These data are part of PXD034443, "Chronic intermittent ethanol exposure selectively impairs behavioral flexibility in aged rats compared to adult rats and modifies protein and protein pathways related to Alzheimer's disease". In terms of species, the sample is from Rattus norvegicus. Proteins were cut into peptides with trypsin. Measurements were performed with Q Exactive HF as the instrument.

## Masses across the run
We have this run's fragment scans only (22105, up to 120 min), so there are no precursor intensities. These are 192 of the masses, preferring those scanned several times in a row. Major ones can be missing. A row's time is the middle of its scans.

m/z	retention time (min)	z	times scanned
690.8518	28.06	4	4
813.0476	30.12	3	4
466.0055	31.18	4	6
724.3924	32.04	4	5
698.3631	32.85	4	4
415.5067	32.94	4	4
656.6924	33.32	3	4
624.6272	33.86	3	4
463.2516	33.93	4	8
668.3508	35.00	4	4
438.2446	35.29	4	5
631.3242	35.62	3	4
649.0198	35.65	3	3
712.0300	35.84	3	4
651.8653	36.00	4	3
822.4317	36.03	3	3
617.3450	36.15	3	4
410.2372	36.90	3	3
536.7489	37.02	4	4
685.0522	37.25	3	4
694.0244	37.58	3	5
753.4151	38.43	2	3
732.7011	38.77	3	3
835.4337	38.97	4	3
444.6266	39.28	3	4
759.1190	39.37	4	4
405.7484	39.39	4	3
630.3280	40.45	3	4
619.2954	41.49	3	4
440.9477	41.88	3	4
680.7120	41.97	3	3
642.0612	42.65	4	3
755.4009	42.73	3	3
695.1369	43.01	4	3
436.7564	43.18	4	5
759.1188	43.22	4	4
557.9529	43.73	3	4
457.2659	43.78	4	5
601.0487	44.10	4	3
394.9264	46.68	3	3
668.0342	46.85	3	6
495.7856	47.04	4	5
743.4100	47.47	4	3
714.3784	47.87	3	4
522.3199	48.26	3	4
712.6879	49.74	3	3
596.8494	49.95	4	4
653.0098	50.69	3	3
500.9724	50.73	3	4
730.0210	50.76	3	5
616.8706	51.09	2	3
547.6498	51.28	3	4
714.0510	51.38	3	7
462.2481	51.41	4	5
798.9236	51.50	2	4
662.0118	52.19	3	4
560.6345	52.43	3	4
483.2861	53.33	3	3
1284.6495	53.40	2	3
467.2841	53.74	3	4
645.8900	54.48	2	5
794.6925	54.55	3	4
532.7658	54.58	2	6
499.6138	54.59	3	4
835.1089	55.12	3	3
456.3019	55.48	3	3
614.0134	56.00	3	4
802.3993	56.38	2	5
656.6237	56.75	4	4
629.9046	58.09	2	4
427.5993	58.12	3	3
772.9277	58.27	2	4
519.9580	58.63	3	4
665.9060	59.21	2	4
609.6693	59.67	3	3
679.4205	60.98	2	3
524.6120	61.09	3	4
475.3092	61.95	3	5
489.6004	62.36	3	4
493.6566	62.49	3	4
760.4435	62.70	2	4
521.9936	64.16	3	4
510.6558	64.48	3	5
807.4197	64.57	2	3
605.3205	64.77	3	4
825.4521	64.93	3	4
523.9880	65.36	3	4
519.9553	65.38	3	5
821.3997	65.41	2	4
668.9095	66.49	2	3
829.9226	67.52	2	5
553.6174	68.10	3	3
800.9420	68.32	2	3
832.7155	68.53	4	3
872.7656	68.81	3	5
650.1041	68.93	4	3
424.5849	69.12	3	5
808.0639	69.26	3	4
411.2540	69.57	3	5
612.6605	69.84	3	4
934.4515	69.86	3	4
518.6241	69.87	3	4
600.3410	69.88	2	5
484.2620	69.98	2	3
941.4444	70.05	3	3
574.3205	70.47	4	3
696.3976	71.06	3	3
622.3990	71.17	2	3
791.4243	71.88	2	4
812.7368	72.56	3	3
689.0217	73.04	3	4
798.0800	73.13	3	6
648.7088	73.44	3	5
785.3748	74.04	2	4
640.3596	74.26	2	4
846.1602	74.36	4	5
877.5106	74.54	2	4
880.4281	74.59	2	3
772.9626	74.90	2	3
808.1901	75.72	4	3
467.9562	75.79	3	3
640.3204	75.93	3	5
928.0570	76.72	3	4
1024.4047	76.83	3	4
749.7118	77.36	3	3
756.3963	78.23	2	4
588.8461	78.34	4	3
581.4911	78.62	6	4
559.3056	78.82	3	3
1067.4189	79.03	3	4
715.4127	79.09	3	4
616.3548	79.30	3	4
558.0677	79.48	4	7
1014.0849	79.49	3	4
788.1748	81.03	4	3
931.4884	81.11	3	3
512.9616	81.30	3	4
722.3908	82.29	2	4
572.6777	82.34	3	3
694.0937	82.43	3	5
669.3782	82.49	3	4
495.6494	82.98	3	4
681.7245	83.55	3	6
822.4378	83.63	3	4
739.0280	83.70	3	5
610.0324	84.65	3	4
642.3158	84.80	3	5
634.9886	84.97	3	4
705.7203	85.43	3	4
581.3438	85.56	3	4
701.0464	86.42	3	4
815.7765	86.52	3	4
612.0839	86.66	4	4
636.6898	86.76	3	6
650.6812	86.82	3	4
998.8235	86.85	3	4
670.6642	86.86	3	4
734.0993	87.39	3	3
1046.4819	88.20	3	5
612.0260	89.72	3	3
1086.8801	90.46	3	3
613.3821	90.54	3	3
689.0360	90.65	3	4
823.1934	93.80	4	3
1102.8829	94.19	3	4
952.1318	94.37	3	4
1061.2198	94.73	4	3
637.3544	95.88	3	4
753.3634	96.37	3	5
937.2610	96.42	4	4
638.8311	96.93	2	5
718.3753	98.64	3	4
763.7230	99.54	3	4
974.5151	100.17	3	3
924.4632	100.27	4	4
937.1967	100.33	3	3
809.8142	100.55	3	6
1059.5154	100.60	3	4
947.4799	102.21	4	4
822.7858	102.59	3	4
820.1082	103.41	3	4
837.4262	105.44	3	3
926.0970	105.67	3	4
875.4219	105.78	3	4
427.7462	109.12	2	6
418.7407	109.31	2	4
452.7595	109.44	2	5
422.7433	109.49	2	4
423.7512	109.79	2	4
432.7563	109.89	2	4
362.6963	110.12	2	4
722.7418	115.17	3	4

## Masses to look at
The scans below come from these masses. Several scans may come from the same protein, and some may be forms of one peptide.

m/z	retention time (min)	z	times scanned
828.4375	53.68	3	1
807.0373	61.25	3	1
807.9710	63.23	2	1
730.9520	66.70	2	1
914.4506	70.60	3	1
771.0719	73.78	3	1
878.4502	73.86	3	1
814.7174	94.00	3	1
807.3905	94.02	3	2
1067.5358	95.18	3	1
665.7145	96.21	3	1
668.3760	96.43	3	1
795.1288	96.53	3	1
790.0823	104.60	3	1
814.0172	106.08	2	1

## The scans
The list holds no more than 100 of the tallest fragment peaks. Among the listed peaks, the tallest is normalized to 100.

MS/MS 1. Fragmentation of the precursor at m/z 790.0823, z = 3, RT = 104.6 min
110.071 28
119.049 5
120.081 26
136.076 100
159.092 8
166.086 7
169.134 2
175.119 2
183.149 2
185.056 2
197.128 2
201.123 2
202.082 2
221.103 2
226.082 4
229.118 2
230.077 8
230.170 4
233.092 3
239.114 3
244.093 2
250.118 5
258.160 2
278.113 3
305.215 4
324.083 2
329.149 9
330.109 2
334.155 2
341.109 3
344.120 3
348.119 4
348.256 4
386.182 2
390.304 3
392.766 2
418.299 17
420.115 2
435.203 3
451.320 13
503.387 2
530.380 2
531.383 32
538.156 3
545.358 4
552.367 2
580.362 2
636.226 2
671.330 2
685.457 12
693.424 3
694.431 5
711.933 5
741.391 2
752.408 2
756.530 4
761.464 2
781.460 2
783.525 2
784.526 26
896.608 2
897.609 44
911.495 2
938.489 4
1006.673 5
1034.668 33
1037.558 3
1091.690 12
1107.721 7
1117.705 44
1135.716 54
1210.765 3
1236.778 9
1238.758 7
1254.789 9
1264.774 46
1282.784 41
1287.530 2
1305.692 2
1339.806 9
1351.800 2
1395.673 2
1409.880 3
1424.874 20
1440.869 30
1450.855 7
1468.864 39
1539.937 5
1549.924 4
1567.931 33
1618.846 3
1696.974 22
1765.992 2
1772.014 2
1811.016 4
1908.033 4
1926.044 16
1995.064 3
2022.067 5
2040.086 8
Fragment matches: {"y1 +F": 166.086, "y2 +Y": 329.149, "b1 +(+304.21)-L": 418.299, "b2 +L": 531.383, "b4 +PG": 685.457, "b5 +V": 784.526, "b6 +L": 897.609, "b7 +H": 1034.668, "b8 +T": 1135.716, "b9 +F": 1282.784, "b10 +W": 1468.864, "b11 +V": 1567.931, "b12 +E": 1696.974, "b13 +N": 1811.016, "b14 +D": 1926.044, "b15 +N": 2040.086, "b8-H2O": 1117.705, "b9-H2O": 1264.774, "b10-H2O": 1450.855, "b11-H2O": 1549.924, "b14-H2O": 1908.033, "b15-H2O": 2022.067, "a1": 390.304, "a2": 503.387, "a5": 756.530, "a7": 1006.673, "a8": 1107.721, "a9": 1254.789, "a10": 1440.869, "a11": 1539.937, "int VE-CO": 201.123, "int ND-CO": 202.082, "int HT-H2O": 221.103, "int EN-H2O": 226.082, "int VE": 229.118, "int ND": 230.077, "int HT": 239.114, "int EN": 244.093, "int NY-CO": 250.118, "int NY": 278.113, "int FW": 334.155, "int NDN": 344.120, "int HTF": 386.182, "int TFW": 435.203, "imm(H)": 110.071, "imm(F)": 120.081, "imm(Y)": 136.076, "imm(W)": 159.092, "cleaved tag": 305.215}
Putative peptide: (+304.21)-LLPGVLHTFWVENDNYF
Conf.: 0.99

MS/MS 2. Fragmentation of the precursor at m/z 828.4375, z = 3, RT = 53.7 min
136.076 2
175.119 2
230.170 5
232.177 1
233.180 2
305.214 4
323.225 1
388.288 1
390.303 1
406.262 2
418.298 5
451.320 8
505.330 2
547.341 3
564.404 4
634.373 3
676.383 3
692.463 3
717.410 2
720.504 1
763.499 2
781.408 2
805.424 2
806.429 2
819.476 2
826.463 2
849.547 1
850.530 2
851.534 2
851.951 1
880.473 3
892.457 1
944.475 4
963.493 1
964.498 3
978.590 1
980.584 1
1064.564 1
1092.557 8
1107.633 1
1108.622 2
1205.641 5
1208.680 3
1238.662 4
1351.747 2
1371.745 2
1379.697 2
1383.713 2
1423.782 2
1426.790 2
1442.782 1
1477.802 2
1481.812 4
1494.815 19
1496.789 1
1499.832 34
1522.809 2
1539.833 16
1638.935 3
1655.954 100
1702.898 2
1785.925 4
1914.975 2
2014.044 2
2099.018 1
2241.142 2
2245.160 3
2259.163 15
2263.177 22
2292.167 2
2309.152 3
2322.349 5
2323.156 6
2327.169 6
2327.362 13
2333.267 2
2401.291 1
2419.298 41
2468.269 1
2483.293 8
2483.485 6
Fragment matches: {"y1 +R": 175.119, "y3 +LK(+304.21)": 720.504, "y4 +E": 849.547, "y5 +E": 978.590, "y6 +E": 1107.633, "y7 +T": 1208.680, "y8 +Y": 1371.745, "y9 +A": 1442.782, "y10 +P": 1539.833, "y11 +Y": 1702.898, "y11++": 851.951, "b1 +(+304.21)-T": 406.262, "b2 +V": 505.330, "b3 +E": 634.373, "b4 +M(+15.99)": 781.408, "b5 +Y": 944.475, "y10-NH3": 1522.809, "y12-CH4SO": 1785.925, "y13-CH4SO": 1914.975, "y14-CH4SO": 2014.044, "b4-CH4SO": 717.410, "b5-CH4SO": 880.473, "b14-NH3": 2292.167, "p": 2483.293, "imm(Y)": 136.076, "cleaved tag": 305.214}
Putative peptide: (+304.21)-TVEM(+15.99)YPAYTEEELK(+304.21)R
Conf.: 0.90
Probable co-eluting peptide: (+304.21)-LEEESAQLK(+304.21) [z=2] - y1 451.320, b2 547.341, y2 564.404, b3 676.383, y3 692.463, y4 763.499, b4 805.424, y5 850.530, b5 892.457, b6 963.493, y7 1108.622

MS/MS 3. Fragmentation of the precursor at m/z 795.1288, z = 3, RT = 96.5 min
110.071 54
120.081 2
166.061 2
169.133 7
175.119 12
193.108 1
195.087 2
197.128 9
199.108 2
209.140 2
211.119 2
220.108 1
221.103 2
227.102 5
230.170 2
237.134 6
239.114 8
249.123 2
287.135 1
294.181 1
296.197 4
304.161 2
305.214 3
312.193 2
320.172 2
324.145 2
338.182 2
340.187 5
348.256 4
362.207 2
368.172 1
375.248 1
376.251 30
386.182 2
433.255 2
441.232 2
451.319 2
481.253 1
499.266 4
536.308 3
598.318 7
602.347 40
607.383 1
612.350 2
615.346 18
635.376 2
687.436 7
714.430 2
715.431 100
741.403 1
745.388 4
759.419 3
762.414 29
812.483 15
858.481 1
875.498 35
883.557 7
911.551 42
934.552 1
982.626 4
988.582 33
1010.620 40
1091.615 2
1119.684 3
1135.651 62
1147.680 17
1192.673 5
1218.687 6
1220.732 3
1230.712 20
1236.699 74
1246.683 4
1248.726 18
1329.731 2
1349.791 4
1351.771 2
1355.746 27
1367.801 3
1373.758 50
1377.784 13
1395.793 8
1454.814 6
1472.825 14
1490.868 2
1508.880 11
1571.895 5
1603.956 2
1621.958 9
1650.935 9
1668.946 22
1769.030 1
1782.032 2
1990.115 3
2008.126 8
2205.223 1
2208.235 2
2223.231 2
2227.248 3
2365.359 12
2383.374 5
Fragment matches: {"y1 +R": 175.119, "y2 +E": 304.161, "y5 +PTI": 615.346, "y6 +F": 762.414, "y7 +L": 875.498, "y8 +L": 988.582, "y9 +F": 1135.651, "y10 +T": 1236.699, "y11 +H": 1373.758, "y12 +V": 1472.825, "y13 +V": 1571.895, "y14 +P": 1668.946, "y15 +L": 1782.032, "y17 +PE": 2008.126, "b1 +(+304.21)-A": 376.251, "b3 +PE": 602.347, "b4 +L": 715.431, "b5 +P": 812.483, "b6 +V": 911.551, "b7 +V": 1010.620, "b8 +H": 1147.680, "b9 +T": 1248.726, "b10 +F": 1395.793, "b11 +L": 1508.880, "b12 +L": 1621.958, "b13 +F": 1769.030, "y2-NH3": 287.135, "y5-NH3": 598.318, "y6-NH3": 745.388, "y10-H2O": 1218.687, "y11-H2O": 1355.746, "y12-H2O": 1454.814, "y14-H2O": 1650.935, "y17-H2O": 1990.115, "b9-H2O": 1230.712, "b10-H2O": 1377.784, "b11-H2O": 1490.868, "b12-H2O": 1603.956, "a1": 348.256, "a4": 687.436, "a6": 883.557, "a7": 982.626, "a8": 1119.684, "a9": 1220.732, "a10": 1367.801, "p": 2383.374, "int PV-CO": 169.133, "int PV": 197.128, "int PT": 199.108, "int VH-CO": 209.140, "int HT-CO": 211.119, "int HT-H2O": 221.103, "int PE": 227.102, "int VH": 237.134, "int HT": 239.114, "int TF": 249.123, "int PTI-H2O": 294.181, "int PVV": 296.197, "int PTI": 312.193, "int VHT-H2O": 320.172, "int VHT": 338.182, "int PEL": 340.187, "int TFL": 362.207, "int HTF-H2O": 368.172, "int HTF": 386.182, "int PVVH": 433.255, "int PTIE": 441.232, "int HTFL": 499.266, "int PELPV": 536.308, "int PELPVV": 635.376, "imm(H)": 110.071, "imm(F)": 120.081, "cleaved tag": 305.214}
Putative peptide: (+304.21)-APELPVVHTFLLFPTIER
Conf.: 0.99

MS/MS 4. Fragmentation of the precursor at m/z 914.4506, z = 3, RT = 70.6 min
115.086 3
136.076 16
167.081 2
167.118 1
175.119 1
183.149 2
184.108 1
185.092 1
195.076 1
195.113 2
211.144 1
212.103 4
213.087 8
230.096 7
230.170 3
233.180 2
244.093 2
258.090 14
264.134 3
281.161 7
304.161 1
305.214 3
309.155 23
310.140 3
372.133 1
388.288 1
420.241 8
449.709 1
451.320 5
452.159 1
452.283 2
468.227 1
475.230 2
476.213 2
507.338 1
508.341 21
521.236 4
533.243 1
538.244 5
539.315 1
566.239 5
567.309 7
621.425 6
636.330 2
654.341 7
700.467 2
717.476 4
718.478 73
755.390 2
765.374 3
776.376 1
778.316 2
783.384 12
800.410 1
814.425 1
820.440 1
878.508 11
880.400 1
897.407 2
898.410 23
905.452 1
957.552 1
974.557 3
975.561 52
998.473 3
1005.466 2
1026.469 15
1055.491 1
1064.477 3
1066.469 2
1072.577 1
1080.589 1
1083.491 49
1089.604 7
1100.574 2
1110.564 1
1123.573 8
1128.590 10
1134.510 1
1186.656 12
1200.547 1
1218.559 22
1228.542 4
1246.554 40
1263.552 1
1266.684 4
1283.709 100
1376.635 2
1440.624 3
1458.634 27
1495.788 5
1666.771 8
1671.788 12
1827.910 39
Fragment matches: {"y1 +K(+304.21)": 451.320, "y2 +G": 508.341, "y3 +L": 621.425, "y4 +P": 718.478, "y5 +C(+57.02)": 878.508, "y6 +P": 975.561, "y7 +N": 1089.604, "y8 +P": 1186.656, "y9 +P": 1283.709, "y11 +PD": 1495.788, "b1 +(+304.21)-D": 420.241, "b2 +F": 567.309, "b3 +S": 654.341, "b4 +E": 783.384, "b5 +D": 898.410, "b6 +Q": 1026.469, "b7 +G": 1083.491, "b8 +Y": 1246.554, "b10 +PD": 1458.634, "y4-H2O": 700.467, "y7-NH3": 1072.577, "y9-NH3": 1266.684, "b3-H2O": 636.330, "b4-H2O": 765.374, "b5-H2O": 880.400, "b7-NH3": 1066.469, "b8-H2O": 1228.542, "b10-H2O": 1440.624, "a2": 539.315, "a4": 755.390, "a6": 998.473, "a7": 1055.491, "a8": 1218.559, "int PP-CO": 167.118, "int PL-CO": 183.149, "int PN-CO": 184.108, "int PD-CO": 185.092, "int PP": 195.113, "int PL": 211.144, "int PN": 212.103, "int PD": 213.087, "int PC(+57.02)-CO": 230.096, "int DQ": 244.093, "int PC(+57.02)": 258.090, "int PPN": 309.155, "int PDP": 310.140, "int NPC(+57.02)": 372.133, "int PC(+57.02)PL": 468.227, "int PDPPN": 521.236, "int PPNPC(+57.02)": 566.239, "imm(Y)": 136.076, "cleaved tag": 305.214}
Putative peptide: (+304.21)-DFSEDQGYPDPPNPC(+57.02)PLGK(+304.21)
Conf.: 0.99

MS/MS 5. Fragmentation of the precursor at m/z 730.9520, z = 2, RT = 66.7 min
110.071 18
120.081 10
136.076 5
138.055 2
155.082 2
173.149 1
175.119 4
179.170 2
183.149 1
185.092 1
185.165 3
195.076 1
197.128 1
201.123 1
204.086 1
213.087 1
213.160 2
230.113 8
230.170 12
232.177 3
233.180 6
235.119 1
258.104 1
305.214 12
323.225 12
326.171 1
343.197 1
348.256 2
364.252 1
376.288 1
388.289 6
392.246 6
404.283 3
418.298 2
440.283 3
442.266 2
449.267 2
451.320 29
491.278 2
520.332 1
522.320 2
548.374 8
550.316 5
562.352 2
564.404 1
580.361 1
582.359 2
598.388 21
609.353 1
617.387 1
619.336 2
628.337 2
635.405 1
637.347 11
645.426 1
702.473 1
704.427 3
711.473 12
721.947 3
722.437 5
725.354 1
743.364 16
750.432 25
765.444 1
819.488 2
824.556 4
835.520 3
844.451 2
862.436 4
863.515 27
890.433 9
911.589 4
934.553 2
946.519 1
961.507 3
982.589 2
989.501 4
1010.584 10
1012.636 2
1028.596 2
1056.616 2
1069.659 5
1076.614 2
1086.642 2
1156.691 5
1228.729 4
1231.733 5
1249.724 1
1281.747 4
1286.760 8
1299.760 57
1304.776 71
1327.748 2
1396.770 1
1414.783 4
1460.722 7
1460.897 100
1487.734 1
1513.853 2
Fragment matches: {"y1 +K(+304.21)": 451.320, "y2 +F": 598.388, "y3 +I": 711.473, "y4 +L": 824.556, "y5 +S": 911.589, "y6 +T": 1012.636, "y7 +G": 1069.659, "b1 +(+304.21)-S": 392.246, "b2 +G": 449.267, "b3 +T": 550.316, "b4 +S": 637.347, "b5 +L": 750.432, "b6 +I": 863.515, "b7 +F": 1010.584, "b4-H2O": 619.336, "a1": 364.252, "a3": 522.320, "a4": 609.353, "a6": 835.520, "a7": 982.589, "p-H2O++": 721.947, "p-NH3++": 722.437, "p": 1460.897, "imm(F)": 120.081, "cleaved tag": 305.214}
Putative peptide: (+304.21)-SGTSLIFK(+304.21)
Conf.: 0.99

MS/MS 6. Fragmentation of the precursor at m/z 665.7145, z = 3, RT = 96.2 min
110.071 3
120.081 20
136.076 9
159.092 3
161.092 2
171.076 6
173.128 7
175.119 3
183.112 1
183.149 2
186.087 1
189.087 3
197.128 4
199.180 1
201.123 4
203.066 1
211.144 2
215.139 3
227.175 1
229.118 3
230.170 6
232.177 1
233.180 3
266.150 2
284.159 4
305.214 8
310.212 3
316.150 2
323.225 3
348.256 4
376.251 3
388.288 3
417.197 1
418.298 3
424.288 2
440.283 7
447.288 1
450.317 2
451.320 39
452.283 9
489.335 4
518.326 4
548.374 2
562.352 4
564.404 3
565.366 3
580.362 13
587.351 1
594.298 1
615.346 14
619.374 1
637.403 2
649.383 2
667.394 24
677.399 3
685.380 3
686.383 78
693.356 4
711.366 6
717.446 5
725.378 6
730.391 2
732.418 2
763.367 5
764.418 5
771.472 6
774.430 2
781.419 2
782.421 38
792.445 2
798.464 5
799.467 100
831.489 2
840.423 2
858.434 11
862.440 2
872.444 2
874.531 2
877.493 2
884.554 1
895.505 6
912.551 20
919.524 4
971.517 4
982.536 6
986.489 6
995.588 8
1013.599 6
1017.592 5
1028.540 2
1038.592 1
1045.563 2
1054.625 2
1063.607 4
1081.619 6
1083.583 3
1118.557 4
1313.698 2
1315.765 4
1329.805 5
Fragment matches: {"y1 +K(+304.21)": 451.320, "y2 +E": 580.362, "y3 +S": 667.394, "y4 +D": 782.421, "y5 +I": 895.505, "y6 +S": 982.536, "y7 +T": 1083.583, "b1 +(+304.21)-F": 452.283, "b2 +Y": 615.346, "b3 +A": 686.383, "b4 +L": 799.467, "b5 +L": 912.551, "b6 +T": 1013.599, "y2-H2O": 562.352, "y3-H2O": 649.383, "y4-H2O": 764.418, "y5-H2O": 877.493, "b6-H2O": 995.588, "a1": 424.288, "a2": 587.351, "a4": 771.472, "a5": 884.554, "int TS-CO": 161.092, "int TS-H2O": 171.076, "int SI-CO": 173.128, "int SI-H2O": 183.112, "int TS": 189.087, "int LT-H2O": 197.128, "int LL-CO": 199.180, "int SI": 201.123, "int DS": 203.066, "int LT": 215.139, "int LL": 227.175, "int ID": 229.118, "int SID": 316.150, "int TSID": 417.197, "imm(F)": 120.081, "imm(Y)": 136.076, "cleaved tag": 305.214}
Putative peptide: (+304.21)-FYALLTSIDSEK(+304.21)
Conf.: 0.99

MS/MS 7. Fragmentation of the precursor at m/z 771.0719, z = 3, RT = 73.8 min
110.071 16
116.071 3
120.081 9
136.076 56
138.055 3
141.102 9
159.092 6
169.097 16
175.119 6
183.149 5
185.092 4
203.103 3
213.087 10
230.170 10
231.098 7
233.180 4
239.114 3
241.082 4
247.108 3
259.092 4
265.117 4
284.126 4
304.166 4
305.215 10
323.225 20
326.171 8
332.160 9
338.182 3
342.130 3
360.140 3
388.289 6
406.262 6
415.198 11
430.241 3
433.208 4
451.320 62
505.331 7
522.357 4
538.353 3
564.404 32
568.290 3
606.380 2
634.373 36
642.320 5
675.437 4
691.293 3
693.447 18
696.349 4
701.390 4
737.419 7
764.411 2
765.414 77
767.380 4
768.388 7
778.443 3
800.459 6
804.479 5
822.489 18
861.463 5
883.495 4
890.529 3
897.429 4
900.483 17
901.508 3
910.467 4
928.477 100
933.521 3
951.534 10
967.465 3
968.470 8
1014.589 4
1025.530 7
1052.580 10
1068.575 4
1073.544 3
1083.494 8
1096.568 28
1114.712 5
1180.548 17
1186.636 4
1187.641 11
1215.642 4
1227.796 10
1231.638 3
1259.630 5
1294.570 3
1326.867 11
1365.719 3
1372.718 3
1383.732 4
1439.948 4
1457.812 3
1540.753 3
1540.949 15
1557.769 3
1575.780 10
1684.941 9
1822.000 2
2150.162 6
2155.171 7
Against scan 2, this peptide measures about 172.10 Da lighter. Shared peaks include scan 2's b1, b2 and b3.
Fragment matches: {"y1 +K(+304.21)": 451.320, "y2 +L": 564.404, "y3 +E": 693.447, "y4 +E": 822.489, "y5 +E": 951.534, "y6 +T": 1052.580, "y7 +Y": 1215.642, "y9 +PA": 1383.732, "b1 +(+304.21)-T": 406.262, "b2 +V": 505.331, "b3 +E": 634.373, "b4 +M": 765.414, "b5 +Y": 928.477, "b6 +P": 1025.530, "b7 +A": 1096.568, "b8 +Y": 1259.630, "y3-H2O": 675.437, "y4-H2O": 804.479, "y5-H2O": 933.521, "y9-H2O": 1365.719, "b5-H2O": 910.467, "a3": 606.380, "a4": 737.419, "a5": 900.483, "a7": 1068.575, "a8": 1231.638, "int PA-CO": 141.102, "int PA": 169.097, "int TE-CO": 203.103, "int TE-H2O": 213.087, "int TE": 231.098, "int EE-H2O": 241.082, "int YT-H2O": 247.108, "int EE": 259.092, "int YT": 265.117, "int YPA": 332.160, "int TEE-H2O": 342.130, "int TEE": 360.140, "int PAYT": 433.208, "int PAYTEE": 691.293, "imm(Y)": 136.076, "cleaved tag": 305.215}
Putative peptide: (+304.21)-TVEMYPAYTEEELK(+304.21)
Conf.: 0.99

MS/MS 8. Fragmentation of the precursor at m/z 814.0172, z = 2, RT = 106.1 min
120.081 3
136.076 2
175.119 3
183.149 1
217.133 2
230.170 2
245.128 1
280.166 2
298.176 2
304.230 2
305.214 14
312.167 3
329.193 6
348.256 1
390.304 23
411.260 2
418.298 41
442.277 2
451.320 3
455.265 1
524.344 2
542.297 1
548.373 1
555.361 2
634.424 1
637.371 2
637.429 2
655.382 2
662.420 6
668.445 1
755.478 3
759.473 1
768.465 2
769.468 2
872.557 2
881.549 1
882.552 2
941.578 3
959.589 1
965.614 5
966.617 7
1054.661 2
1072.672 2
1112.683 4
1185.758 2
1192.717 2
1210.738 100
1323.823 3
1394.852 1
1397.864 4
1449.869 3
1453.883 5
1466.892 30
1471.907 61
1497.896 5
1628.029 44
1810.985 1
Fragment matches: {"y1 +R": 175.119, "y3 +PG": 329.193, "y4 +L": 442.277, "y5 +I": 555.361, "y6 +L": 668.445, "y7 +S": 755.478, "y9 +PL": 965.614, "y10 +F": 1112.683, "b1 +(+304.21)-I": 418.298, "b3 +PF": 662.420, "b4 +P": 759.473, "b5 +L": 872.557, "b6 +S": 959.589, "b7 +L": 1072.672, "b8 +I": 1185.758, "y3-NH3": 312.167, "y11-NH3": 1192.717, "b6-H2O": 941.578, "b7-H2O": 1054.661, "a1": 390.304, "a3": 634.424, "int PLS-H2O": 280.166, "int PLS": 298.176, "int PLSL": 411.260, "int PFPL": 455.265, "int PLSLI": 524.344, "int PFPLS": 542.297, "int PLSLIL": 637.429, "int PFPLSL": 655.382, "imm(F)": 120.081, "cleaved tag": 305.214}
Putative peptide: (+304.21)-IPFPLSLILPGR
Conf.: 0.99

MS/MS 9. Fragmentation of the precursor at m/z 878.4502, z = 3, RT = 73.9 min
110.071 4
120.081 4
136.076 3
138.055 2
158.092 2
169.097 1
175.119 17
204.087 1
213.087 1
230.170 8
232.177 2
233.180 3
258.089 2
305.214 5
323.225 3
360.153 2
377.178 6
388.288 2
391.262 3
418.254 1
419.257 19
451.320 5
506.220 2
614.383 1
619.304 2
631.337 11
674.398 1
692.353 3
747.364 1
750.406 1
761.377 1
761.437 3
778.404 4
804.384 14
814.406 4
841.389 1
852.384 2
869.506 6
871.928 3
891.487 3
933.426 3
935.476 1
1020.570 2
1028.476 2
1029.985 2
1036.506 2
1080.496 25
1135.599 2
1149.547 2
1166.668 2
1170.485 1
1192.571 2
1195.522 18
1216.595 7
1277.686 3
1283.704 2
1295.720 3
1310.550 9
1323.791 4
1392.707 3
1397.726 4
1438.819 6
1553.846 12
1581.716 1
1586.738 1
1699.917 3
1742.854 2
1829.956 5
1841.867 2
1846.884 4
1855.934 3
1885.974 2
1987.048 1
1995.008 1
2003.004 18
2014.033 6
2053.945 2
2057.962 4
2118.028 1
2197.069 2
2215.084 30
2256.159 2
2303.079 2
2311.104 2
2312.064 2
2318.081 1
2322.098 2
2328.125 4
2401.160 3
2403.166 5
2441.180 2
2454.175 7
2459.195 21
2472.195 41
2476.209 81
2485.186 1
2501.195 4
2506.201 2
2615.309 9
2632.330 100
Fragment matches: {"y1 +R": 175.119, "y3 +SD": 377.178, "y4 +E": 506.220, "y5 +L": 619.304, "y6 +Q": 747.364, "y7 +G": 804.384, "y8 +E": 933.426, "y9 +F": 1080.496, "y10 +D": 1195.522, "y11 +D": 1310.550, "y12 +K(+304.21)": 1742.854, "y12++": 871.928, "y13 +L": 1855.934, "y14 +F": 2003.004, "y15 +D": 2118.028, "y16 +P": 2215.084, "b1 +(+304.21)-N": 419.257, "b3 +PD": 631.337, "b4 +F": 778.404, "b5 +L": 891.487, "b6 +K(+304.21)": 1323.791, "b7 +D": 1438.819, "b8 +D": 1553.846, "b10 +FE": 1829.956, "y1-NH3": 158.092, "y3-NH3": 360.153, "y16-H2O": 2197.069, "b4-NH3": 761.377, "b11-NH3++": 935.476, "a1": 391.262, "a4": 750.406, "int PDFLK(+304.21)D": 1020.570, "imm(F)": 120.081, "cleaved tag": 305.214}
Putative peptide: (+304.21)-NPDFLK(+304.21)DDFEGQLESDR
Conf.: 0.99

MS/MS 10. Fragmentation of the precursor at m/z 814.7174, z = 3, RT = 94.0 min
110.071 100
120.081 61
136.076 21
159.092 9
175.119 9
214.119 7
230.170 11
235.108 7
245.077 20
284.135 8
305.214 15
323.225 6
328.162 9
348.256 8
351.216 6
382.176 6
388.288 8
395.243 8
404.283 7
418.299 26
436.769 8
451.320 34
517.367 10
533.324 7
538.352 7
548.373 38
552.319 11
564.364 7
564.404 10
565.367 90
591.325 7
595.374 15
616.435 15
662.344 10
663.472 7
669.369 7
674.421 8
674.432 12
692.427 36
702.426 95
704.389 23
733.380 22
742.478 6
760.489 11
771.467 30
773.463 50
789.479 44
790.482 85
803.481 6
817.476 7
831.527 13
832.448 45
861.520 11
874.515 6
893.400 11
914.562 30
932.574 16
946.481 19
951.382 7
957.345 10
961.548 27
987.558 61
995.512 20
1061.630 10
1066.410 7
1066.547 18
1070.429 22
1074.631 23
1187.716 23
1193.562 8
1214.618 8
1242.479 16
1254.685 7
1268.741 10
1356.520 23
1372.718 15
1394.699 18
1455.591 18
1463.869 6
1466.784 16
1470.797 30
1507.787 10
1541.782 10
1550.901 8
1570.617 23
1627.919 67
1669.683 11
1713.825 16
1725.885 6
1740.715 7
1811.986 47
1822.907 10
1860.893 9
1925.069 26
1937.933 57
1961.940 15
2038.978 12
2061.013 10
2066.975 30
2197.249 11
Fragment matches: {"y10": 1242.479, "y11 +N": 1356.520, "y12 +V": 1455.591, "y13 +D": 1570.617, "y14 +V": 1669.683, "y15 +A": 1740.715, "b1 +(+304.21)-L": 418.299, "b2 +F": 565.367, "b3 +H": 702.426, "b4 +A": 773.463, "b5++ +V": 436.769, "b6 +D": 987.558, "b10": 1394.699, "b11 +I": 1507.787, "b13 +WE": 1822.907, "b14 +D": 1937.933, "b15 +E": 2066.975, "y2-H2O": 245.077, "a3": 674.432, "a15": 2038.978, "imm(H)": 110.071, "imm(F)": 120.081, "imm(W)": 159.092, "cleaved tag": 305.214}
Putative peptide: (+304.21)-LFHAVDVNGDIWEDEIED, carrying a sodium ion in place of a proton (+21.982 Da) at an undetermined site
Conf.: 0.90

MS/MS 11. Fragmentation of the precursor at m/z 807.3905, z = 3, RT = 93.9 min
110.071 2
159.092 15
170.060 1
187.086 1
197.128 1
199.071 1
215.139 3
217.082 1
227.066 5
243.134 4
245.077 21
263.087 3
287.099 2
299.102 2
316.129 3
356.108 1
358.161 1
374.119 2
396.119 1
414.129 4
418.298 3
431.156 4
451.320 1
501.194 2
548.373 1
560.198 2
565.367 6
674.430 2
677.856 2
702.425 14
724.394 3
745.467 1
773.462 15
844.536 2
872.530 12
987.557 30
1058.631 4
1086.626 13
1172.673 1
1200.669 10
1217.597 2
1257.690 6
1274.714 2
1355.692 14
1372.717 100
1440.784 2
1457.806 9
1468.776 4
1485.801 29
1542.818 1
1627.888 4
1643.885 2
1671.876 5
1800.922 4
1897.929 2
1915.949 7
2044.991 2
Compared with scan 10, this peptide measures about 21.98 Da lighter. Recurring here: that scan's b1, b2, b3, b4 and b6. Moved by the same mass: scan 10's b10 to 1372.717, b11 to 1485.801, b13 to 1800.922, b14 to 1915.949, b15 to 2044.991.
Fragment matches: {"y2 +ED": 263.087, "b1 +(+304.21)-L": 418.298, "b2 +F": 565.367, "b3 +H": 702.425, "b4 +A": 773.462, "b5 +V": 872.530, "b6 +D": 987.557, "b7 +V": 1086.626, "b8 +N": 1200.669, "b9 +G": 1257.690, "b10 +D": 1372.717, "b11 +I": 1485.801, "b12 +W": 1671.876, "b13 +E": 1800.922, "b14 +D": 1915.949, "b15 +E": 2044.991, "y2-H2O": 245.077, "y3-H2O": 358.161, "b10-NH3": 1355.692, "b10-H2O++": 677.856, "b11-NH3": 1468.776, "b14-H2O": 1897.929, "a3": 674.430, "a4": 745.467, "a5": 844.536, "a7": 1058.631, "a8": 1172.673, "a11": 1457.806, "a12": 1643.885, "int EI-CO": 215.139, "int EI": 243.134, "int NGD": 287.099, "int WE": 316.129, "int EDE-H2O": 356.108, "int EDE": 374.119, "int WED": 431.156, "int WEDE": 560.198, "imm(H)": 110.071, "imm(W)": 159.092}
Putative peptide: (+304.21)-LFHAVDVNGDIWEDEIED
Conf.: 0.99

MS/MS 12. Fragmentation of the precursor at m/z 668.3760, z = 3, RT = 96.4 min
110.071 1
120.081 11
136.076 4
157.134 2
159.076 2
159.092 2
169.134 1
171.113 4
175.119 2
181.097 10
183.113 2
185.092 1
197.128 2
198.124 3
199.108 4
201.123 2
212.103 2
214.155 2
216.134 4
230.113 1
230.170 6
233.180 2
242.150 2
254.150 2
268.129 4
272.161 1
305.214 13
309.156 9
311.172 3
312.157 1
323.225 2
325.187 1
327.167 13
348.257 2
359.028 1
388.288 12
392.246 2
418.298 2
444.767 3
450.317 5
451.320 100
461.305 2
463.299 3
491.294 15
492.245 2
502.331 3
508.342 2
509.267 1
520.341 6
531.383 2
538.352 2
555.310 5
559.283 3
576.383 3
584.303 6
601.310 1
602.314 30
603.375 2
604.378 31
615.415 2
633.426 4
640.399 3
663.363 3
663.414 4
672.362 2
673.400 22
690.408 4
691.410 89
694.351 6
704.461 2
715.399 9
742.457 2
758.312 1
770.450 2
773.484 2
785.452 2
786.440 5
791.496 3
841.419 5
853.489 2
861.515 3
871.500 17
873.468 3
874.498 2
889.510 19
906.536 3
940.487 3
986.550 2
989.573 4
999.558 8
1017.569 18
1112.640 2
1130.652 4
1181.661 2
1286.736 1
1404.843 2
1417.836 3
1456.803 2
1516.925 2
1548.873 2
Fragment matches: {"y1 +K(+304.21)": 451.320, "y2 +C(+47.98)": 602.314, "y3 +L": 715.399, "y4 +A": 786.440, "y5 +S": 873.468, "y6 +L": 986.550, "b1 +(+304.21)-W": 491.294, "b2 +L": 604.378, "b3 +S": 691.410, "b5 +PT": 889.510, "b6 +Q": 1017.569, "b7 +L": 1130.652, "y2-H2O": 584.303, "b3-H2O": 673.400, "b4-H2O": 770.450, "b5-H2O": 871.500, "b6-H2O": 999.558, "b7-H2O": 1112.640, "a1": 463.299, "a2": 576.383, "a3": 663.414, "a5": 861.515, "a6": 989.573, "int SA": 159.076, "int PT-CO": 171.113, "int PT-H2O": 181.097, "int LS-H2O": 183.113, "int SP": 185.092, "int PT": 199.108, "int LS": 201.123, "int TQ-H2O": 212.103, "int QL-CO": 214.155, "int TQ": 230.113, "int QL": 242.150, "int LSA-H2O": 254.150, "int LSA": 272.161, "int PTQ-H2O": 309.156, "int PTQ": 327.167, "imm(W)": 159.092, "cleaved tag": 305.214}
Putative peptide: (+304.21)-WLSPTQLSALC(+47.98)K(+304.21)
Conf.: 0.90

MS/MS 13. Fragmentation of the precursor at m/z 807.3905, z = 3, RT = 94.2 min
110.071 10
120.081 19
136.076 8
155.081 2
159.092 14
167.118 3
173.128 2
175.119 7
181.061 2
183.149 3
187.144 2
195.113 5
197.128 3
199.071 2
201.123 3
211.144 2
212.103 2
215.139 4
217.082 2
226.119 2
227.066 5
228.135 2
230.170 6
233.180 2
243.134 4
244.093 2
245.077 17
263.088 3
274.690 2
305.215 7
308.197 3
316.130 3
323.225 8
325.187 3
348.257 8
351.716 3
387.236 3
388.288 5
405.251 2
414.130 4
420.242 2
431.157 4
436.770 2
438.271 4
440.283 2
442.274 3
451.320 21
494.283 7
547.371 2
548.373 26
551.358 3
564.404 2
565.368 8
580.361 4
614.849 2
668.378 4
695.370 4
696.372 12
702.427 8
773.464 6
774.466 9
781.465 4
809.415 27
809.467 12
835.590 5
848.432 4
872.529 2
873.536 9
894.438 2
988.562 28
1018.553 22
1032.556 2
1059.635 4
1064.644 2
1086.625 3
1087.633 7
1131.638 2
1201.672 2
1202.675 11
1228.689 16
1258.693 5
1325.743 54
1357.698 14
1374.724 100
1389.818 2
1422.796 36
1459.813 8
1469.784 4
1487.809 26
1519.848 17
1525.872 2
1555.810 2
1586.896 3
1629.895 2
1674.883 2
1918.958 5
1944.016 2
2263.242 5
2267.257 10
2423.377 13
Same precursor as scan 11 and at about the same time. Recurring here: that scan's b2, b3, b4, b5, b7 and y2.
Fragment matches: {"y2 +ED": 263.088, "b2 +(+304.21)-LF": 565.368, "b3 +H": 702.427, "b3++": 351.716, "b4 +A": 773.464, "b4++": 387.236, "b5 +V": 872.529, "b5++": 436.770, "b6++ +D": 494.283, "b7 +V": 1086.625, "y2-H2O": 245.077, "imm(H)": 110.071, "imm(F)": 120.081, "imm(W)": 159.092, "cleaved tag": 305.215}
Putative peptide: (+304.21)-LFHAVDVNGDIWEDEIED
Conf.: 0.90

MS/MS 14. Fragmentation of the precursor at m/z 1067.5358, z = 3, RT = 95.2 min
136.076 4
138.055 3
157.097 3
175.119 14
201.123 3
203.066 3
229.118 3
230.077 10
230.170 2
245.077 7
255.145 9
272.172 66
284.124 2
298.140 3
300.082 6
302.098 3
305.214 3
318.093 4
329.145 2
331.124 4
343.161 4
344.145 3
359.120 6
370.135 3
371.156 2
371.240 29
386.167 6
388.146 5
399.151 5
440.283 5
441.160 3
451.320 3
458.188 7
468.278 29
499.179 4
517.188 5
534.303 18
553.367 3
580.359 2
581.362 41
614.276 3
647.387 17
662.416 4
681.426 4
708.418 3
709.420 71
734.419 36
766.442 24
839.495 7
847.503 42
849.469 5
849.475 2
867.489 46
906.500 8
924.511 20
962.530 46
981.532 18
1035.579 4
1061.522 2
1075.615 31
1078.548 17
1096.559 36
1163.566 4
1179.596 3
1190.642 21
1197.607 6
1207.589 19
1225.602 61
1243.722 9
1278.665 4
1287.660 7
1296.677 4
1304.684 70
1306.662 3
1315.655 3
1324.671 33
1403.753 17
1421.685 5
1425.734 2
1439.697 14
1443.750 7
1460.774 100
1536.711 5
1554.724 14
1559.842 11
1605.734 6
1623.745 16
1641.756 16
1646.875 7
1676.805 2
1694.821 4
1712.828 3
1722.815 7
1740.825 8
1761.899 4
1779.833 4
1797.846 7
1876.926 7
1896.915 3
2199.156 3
Fragment matches: {"y1 +R": 175.119, "y2 +P": 272.172, "y3 +V": 371.240, "y4 +Y": 534.303, "y5 +L": 647.387, "y6 +S": 734.419, "y7 +L": 847.503, "y8 +D": 962.530, "y9 +I": 1075.615, "y10 +D": 1190.642, "y11 +N": 1304.684, "y12 +V": 1403.753, "y13 +G": 1460.774, "y14 +V": 1559.842, "y15 +S": 1646.875, "y16 +D": 1761.899, "y17 +D": 1876.926, "b1 +(+304.21)-Y": 468.278, "b2 +I": 581.362, "b3 +Q": 709.420, "b4 +G": 766.442, "b5 +T": 867.489, "b6 +G": 924.511, "b7 +G": 981.532, "b8 +D": 1096.559, "b9 +E": 1225.602, "b10 +V": 1324.671, "b11 +D": 1439.697, "b12 +D": 1554.724, "b13 +S": 1641.756, "b14 +V": 1740.825, "b15 +G": 1797.846, "b16 +V": 1896.915, "y2-NH3": 255.145, "y11-NH3": 1287.660, "y13-NH3": 1443.750, "b5-H2O": 849.475, "b6-H2O": 906.500, "b8-H2O": 1078.548, "b9-H2O": 1207.589, "b10-H2O": 1306.662, "b11-H2O": 1421.685, "b12-H2O": 1536.711, "b13-H2O": 1623.745, "b14-H2O": 1722.815, "b15-H2O": 1779.833, "a1": 440.283, "a2": 553.367, "a3": 681.426, "a5": 839.495, "a9": 1197.607, "a10": 1296.677, "a14": 1712.828, "p-H2O+++": 1061.522, "int VG": 157.097, "int LS": 201.123, "int DS": 203.066, "int EV": 229.118, "int ND": 230.077, "int DE": 245.077, "int DDS-H2O": 300.082, "int GDE": 302.098, "int DDS": 318.093, "int VND": 329.145, "int TGGD": 331.124, "int NDI": 343.161, "int DEV": 344.145, "int GGDE": 359.120, "int GVND": 386.167, "int NDID": 458.188, "imm(Y)": 136.076, "cleaved tag": 305.214}
Putative peptide: (+304.21)-YIQGTGGDEVDDSVGVNDIDLSLYVPR
Conf.: 0.99

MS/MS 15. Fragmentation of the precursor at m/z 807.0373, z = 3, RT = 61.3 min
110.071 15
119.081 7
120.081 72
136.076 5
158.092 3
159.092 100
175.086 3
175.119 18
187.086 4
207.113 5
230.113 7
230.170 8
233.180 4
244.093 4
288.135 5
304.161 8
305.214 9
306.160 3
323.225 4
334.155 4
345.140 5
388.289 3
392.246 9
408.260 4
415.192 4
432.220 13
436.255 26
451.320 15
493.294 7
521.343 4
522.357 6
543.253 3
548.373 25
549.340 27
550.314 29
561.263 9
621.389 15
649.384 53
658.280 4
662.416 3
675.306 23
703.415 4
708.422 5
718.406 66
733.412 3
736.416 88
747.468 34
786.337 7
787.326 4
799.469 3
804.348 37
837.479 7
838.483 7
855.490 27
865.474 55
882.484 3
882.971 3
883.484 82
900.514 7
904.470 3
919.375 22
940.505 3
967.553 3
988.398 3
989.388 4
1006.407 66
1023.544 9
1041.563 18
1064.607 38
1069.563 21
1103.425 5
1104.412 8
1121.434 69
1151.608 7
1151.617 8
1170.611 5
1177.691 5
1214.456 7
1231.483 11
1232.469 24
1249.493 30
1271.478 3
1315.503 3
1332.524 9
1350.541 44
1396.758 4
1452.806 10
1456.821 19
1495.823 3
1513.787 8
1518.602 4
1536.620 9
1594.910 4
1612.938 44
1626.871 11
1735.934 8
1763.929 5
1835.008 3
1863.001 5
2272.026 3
Fragment matches: {"y1 +R": 175.119, "y2 +E": 304.161, "y3 +Q": 432.220, "y4 +E": 561.263, "y5 +N": 675.306, "y6 +E": 804.348, "y7 +D": 919.375, "y8 +S": 1006.407, "y9 +D": 1121.434, "y10 +Q": 1249.493, "y11 +T": 1350.541, "y12 +W": 1536.620, "b1 +(+304.21)-S": 392.246, "b2 +T": 493.294, "b3 +G": 550.314, "b4 +V": 649.384, "b5 +S": 736.416, "b6 +F": 883.484, "b7 +W": 1069.563, "b8 +T": 1170.611, "y1-NH3": 158.092, "y3-NH3": 415.192, "y4-H2O": 543.253, "y5-NH3": 658.280, "y6-H2O": 786.337, "y6-NH3": 787.326, "y8-H2O": 988.398, "y8-NH3": 989.388, "y9-H2O": 1103.425, "y9-NH3": 1104.412, "y10-H2O": 1231.483, "y10-NH3": 1232.469, "y11-H2O": 1332.524, "y12-H2O": 1518.602, "b5-H2O": 718.406, "b6-H2O": 865.474, "a4": 621.389, "a5": 708.422, "a6": 855.490, "a7": 1041.563, "int TQ": 230.113, "int QD": 244.093, "int WT": 288.135, "int FW-CO": 306.160, "int FW": 334.155, "int TQD": 345.140, "imm(F)": 120.081, "imm(W)": 159.092, "cleaved tag": 305.214}
Putative peptide: (+304.21)-STGVSFWTQDSDENEQER
Conf.: 0.99

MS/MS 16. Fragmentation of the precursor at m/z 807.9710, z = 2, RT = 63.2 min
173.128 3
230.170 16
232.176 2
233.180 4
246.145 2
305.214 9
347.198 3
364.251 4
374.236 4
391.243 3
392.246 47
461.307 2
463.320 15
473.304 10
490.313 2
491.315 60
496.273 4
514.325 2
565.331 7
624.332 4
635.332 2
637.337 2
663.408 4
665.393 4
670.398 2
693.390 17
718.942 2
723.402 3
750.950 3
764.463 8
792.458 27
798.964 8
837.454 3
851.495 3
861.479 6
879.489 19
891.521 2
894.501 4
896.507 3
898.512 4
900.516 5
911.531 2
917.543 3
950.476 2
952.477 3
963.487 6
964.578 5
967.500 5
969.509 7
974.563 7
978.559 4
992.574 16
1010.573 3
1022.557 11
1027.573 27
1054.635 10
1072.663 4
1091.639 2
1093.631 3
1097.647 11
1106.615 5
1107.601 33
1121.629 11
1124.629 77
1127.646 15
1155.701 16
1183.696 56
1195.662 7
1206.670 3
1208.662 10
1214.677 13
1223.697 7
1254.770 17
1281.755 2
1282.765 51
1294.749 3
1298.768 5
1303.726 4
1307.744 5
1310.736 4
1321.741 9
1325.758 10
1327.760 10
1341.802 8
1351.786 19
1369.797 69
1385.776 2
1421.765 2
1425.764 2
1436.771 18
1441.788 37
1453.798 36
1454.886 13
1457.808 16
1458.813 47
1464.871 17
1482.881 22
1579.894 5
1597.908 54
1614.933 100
Fragment matches: {"y7": 1124.629, "y8 +V": 1223.697, "b1 +(+304.21)-S": 392.246, "b2 +V": 491.315, "b6": 978.559, "b7 +Q(+0.98)": 1107.601, "y5-NH3": 896.507, "y8-NH3": 1206.670, "b2-H2O": 473.304, "a1": 364.251, "a2": 463.320, "p-H2O++": 798.964, "p": 1614.933, "cleaved tag": 305.214}
Putative peptide: (+304.21)-SVNPYLQ(+0.98)GK(+304.21)
Conf.: 0.98

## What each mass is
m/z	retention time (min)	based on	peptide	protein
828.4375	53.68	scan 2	(+304.21)-TVEM(+15.99)YPAYTEEELK(+304.21)R	Nucb1
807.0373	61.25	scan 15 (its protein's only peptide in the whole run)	(+304.21)-STGVSFWTQDSDENEQER	Ppp1r12a (rests on one peptide)
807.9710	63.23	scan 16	(+304.21)-SVNPYLQ(+0.98)GK(+304.21)	Scg5
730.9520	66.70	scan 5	(+304.21)-SGTSLIFK(+304.21)	Reln
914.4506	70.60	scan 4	(+304.21)-DFSEDQGYPDPPNPC(+57.02)PLGK(+304.21)	Scg5
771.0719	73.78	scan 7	(+304.21)-TVEMYPAYTEEELK(+304.21)	Nucb1
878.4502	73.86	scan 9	(+304.21)-NPDFLK(+304.21)DDFEGQLESDR	Reln
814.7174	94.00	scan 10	(+304.21)-LFHAVDVNGDIWEDEIED with a sodium ion in place of a proton (+21.982 Da) (unlocalised)	Rnf14
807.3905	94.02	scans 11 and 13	(+304.21)-LFHAVDVNGDIWEDEIED	Rnf14
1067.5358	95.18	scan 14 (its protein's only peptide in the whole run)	(+304.21)-YIQGTGGDEVDDSVGVNDIDLSLYVPR	Zc3h15 (rests on one peptide)
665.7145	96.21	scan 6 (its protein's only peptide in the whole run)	(+304.21)-FYALLTSIDSEK(+304.21)	Scg3 (rests on one peptide)
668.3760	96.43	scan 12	(+304.21)-WLSPTQLSALC(+47.98)K(+304.21)	Rnf14
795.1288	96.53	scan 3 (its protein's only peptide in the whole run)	(+304.21)-APELPVVHTFLLFPTIER	Ldah (rests on one peptide)
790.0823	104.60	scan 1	(+304.21)-LLPGVLHTFWVENDNYF	Mtx3
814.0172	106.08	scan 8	(+304.21)-IPFPLSLILPGR	Mtx3

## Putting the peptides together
- Scans 1 and 8: 2 peptides of Metaxin (Mtx3, A0ABK0LPS2). These scans cover residues 103-119 and 130-141 of its 311 residues.
- Scans 2 and 7: 2 peptides of Nucleobindin-1 (Nucb1, Q63083). These scans cover residues 334-348 of its 459 residues.
- Scans 4 and 16: 2 peptides of Neuroendocrine protein 7B2 (Scg5, P27682). These scans cover residues 104-122 and 180-188 of its 210 residues.
- Scans 5 and 9: 2 peptides of Reelin (Reln, P58751). These scans cover residues 1837-1844 and 2167-2183 of its 3462 residues.
- Scans 10, 11, 12 and 13: 2 peptides of E3 ubiquitin-protein ligase RNF14 (Rnf14, A6J3G1). These scans cover residues 97-108 and 462-479 of its 479 residues.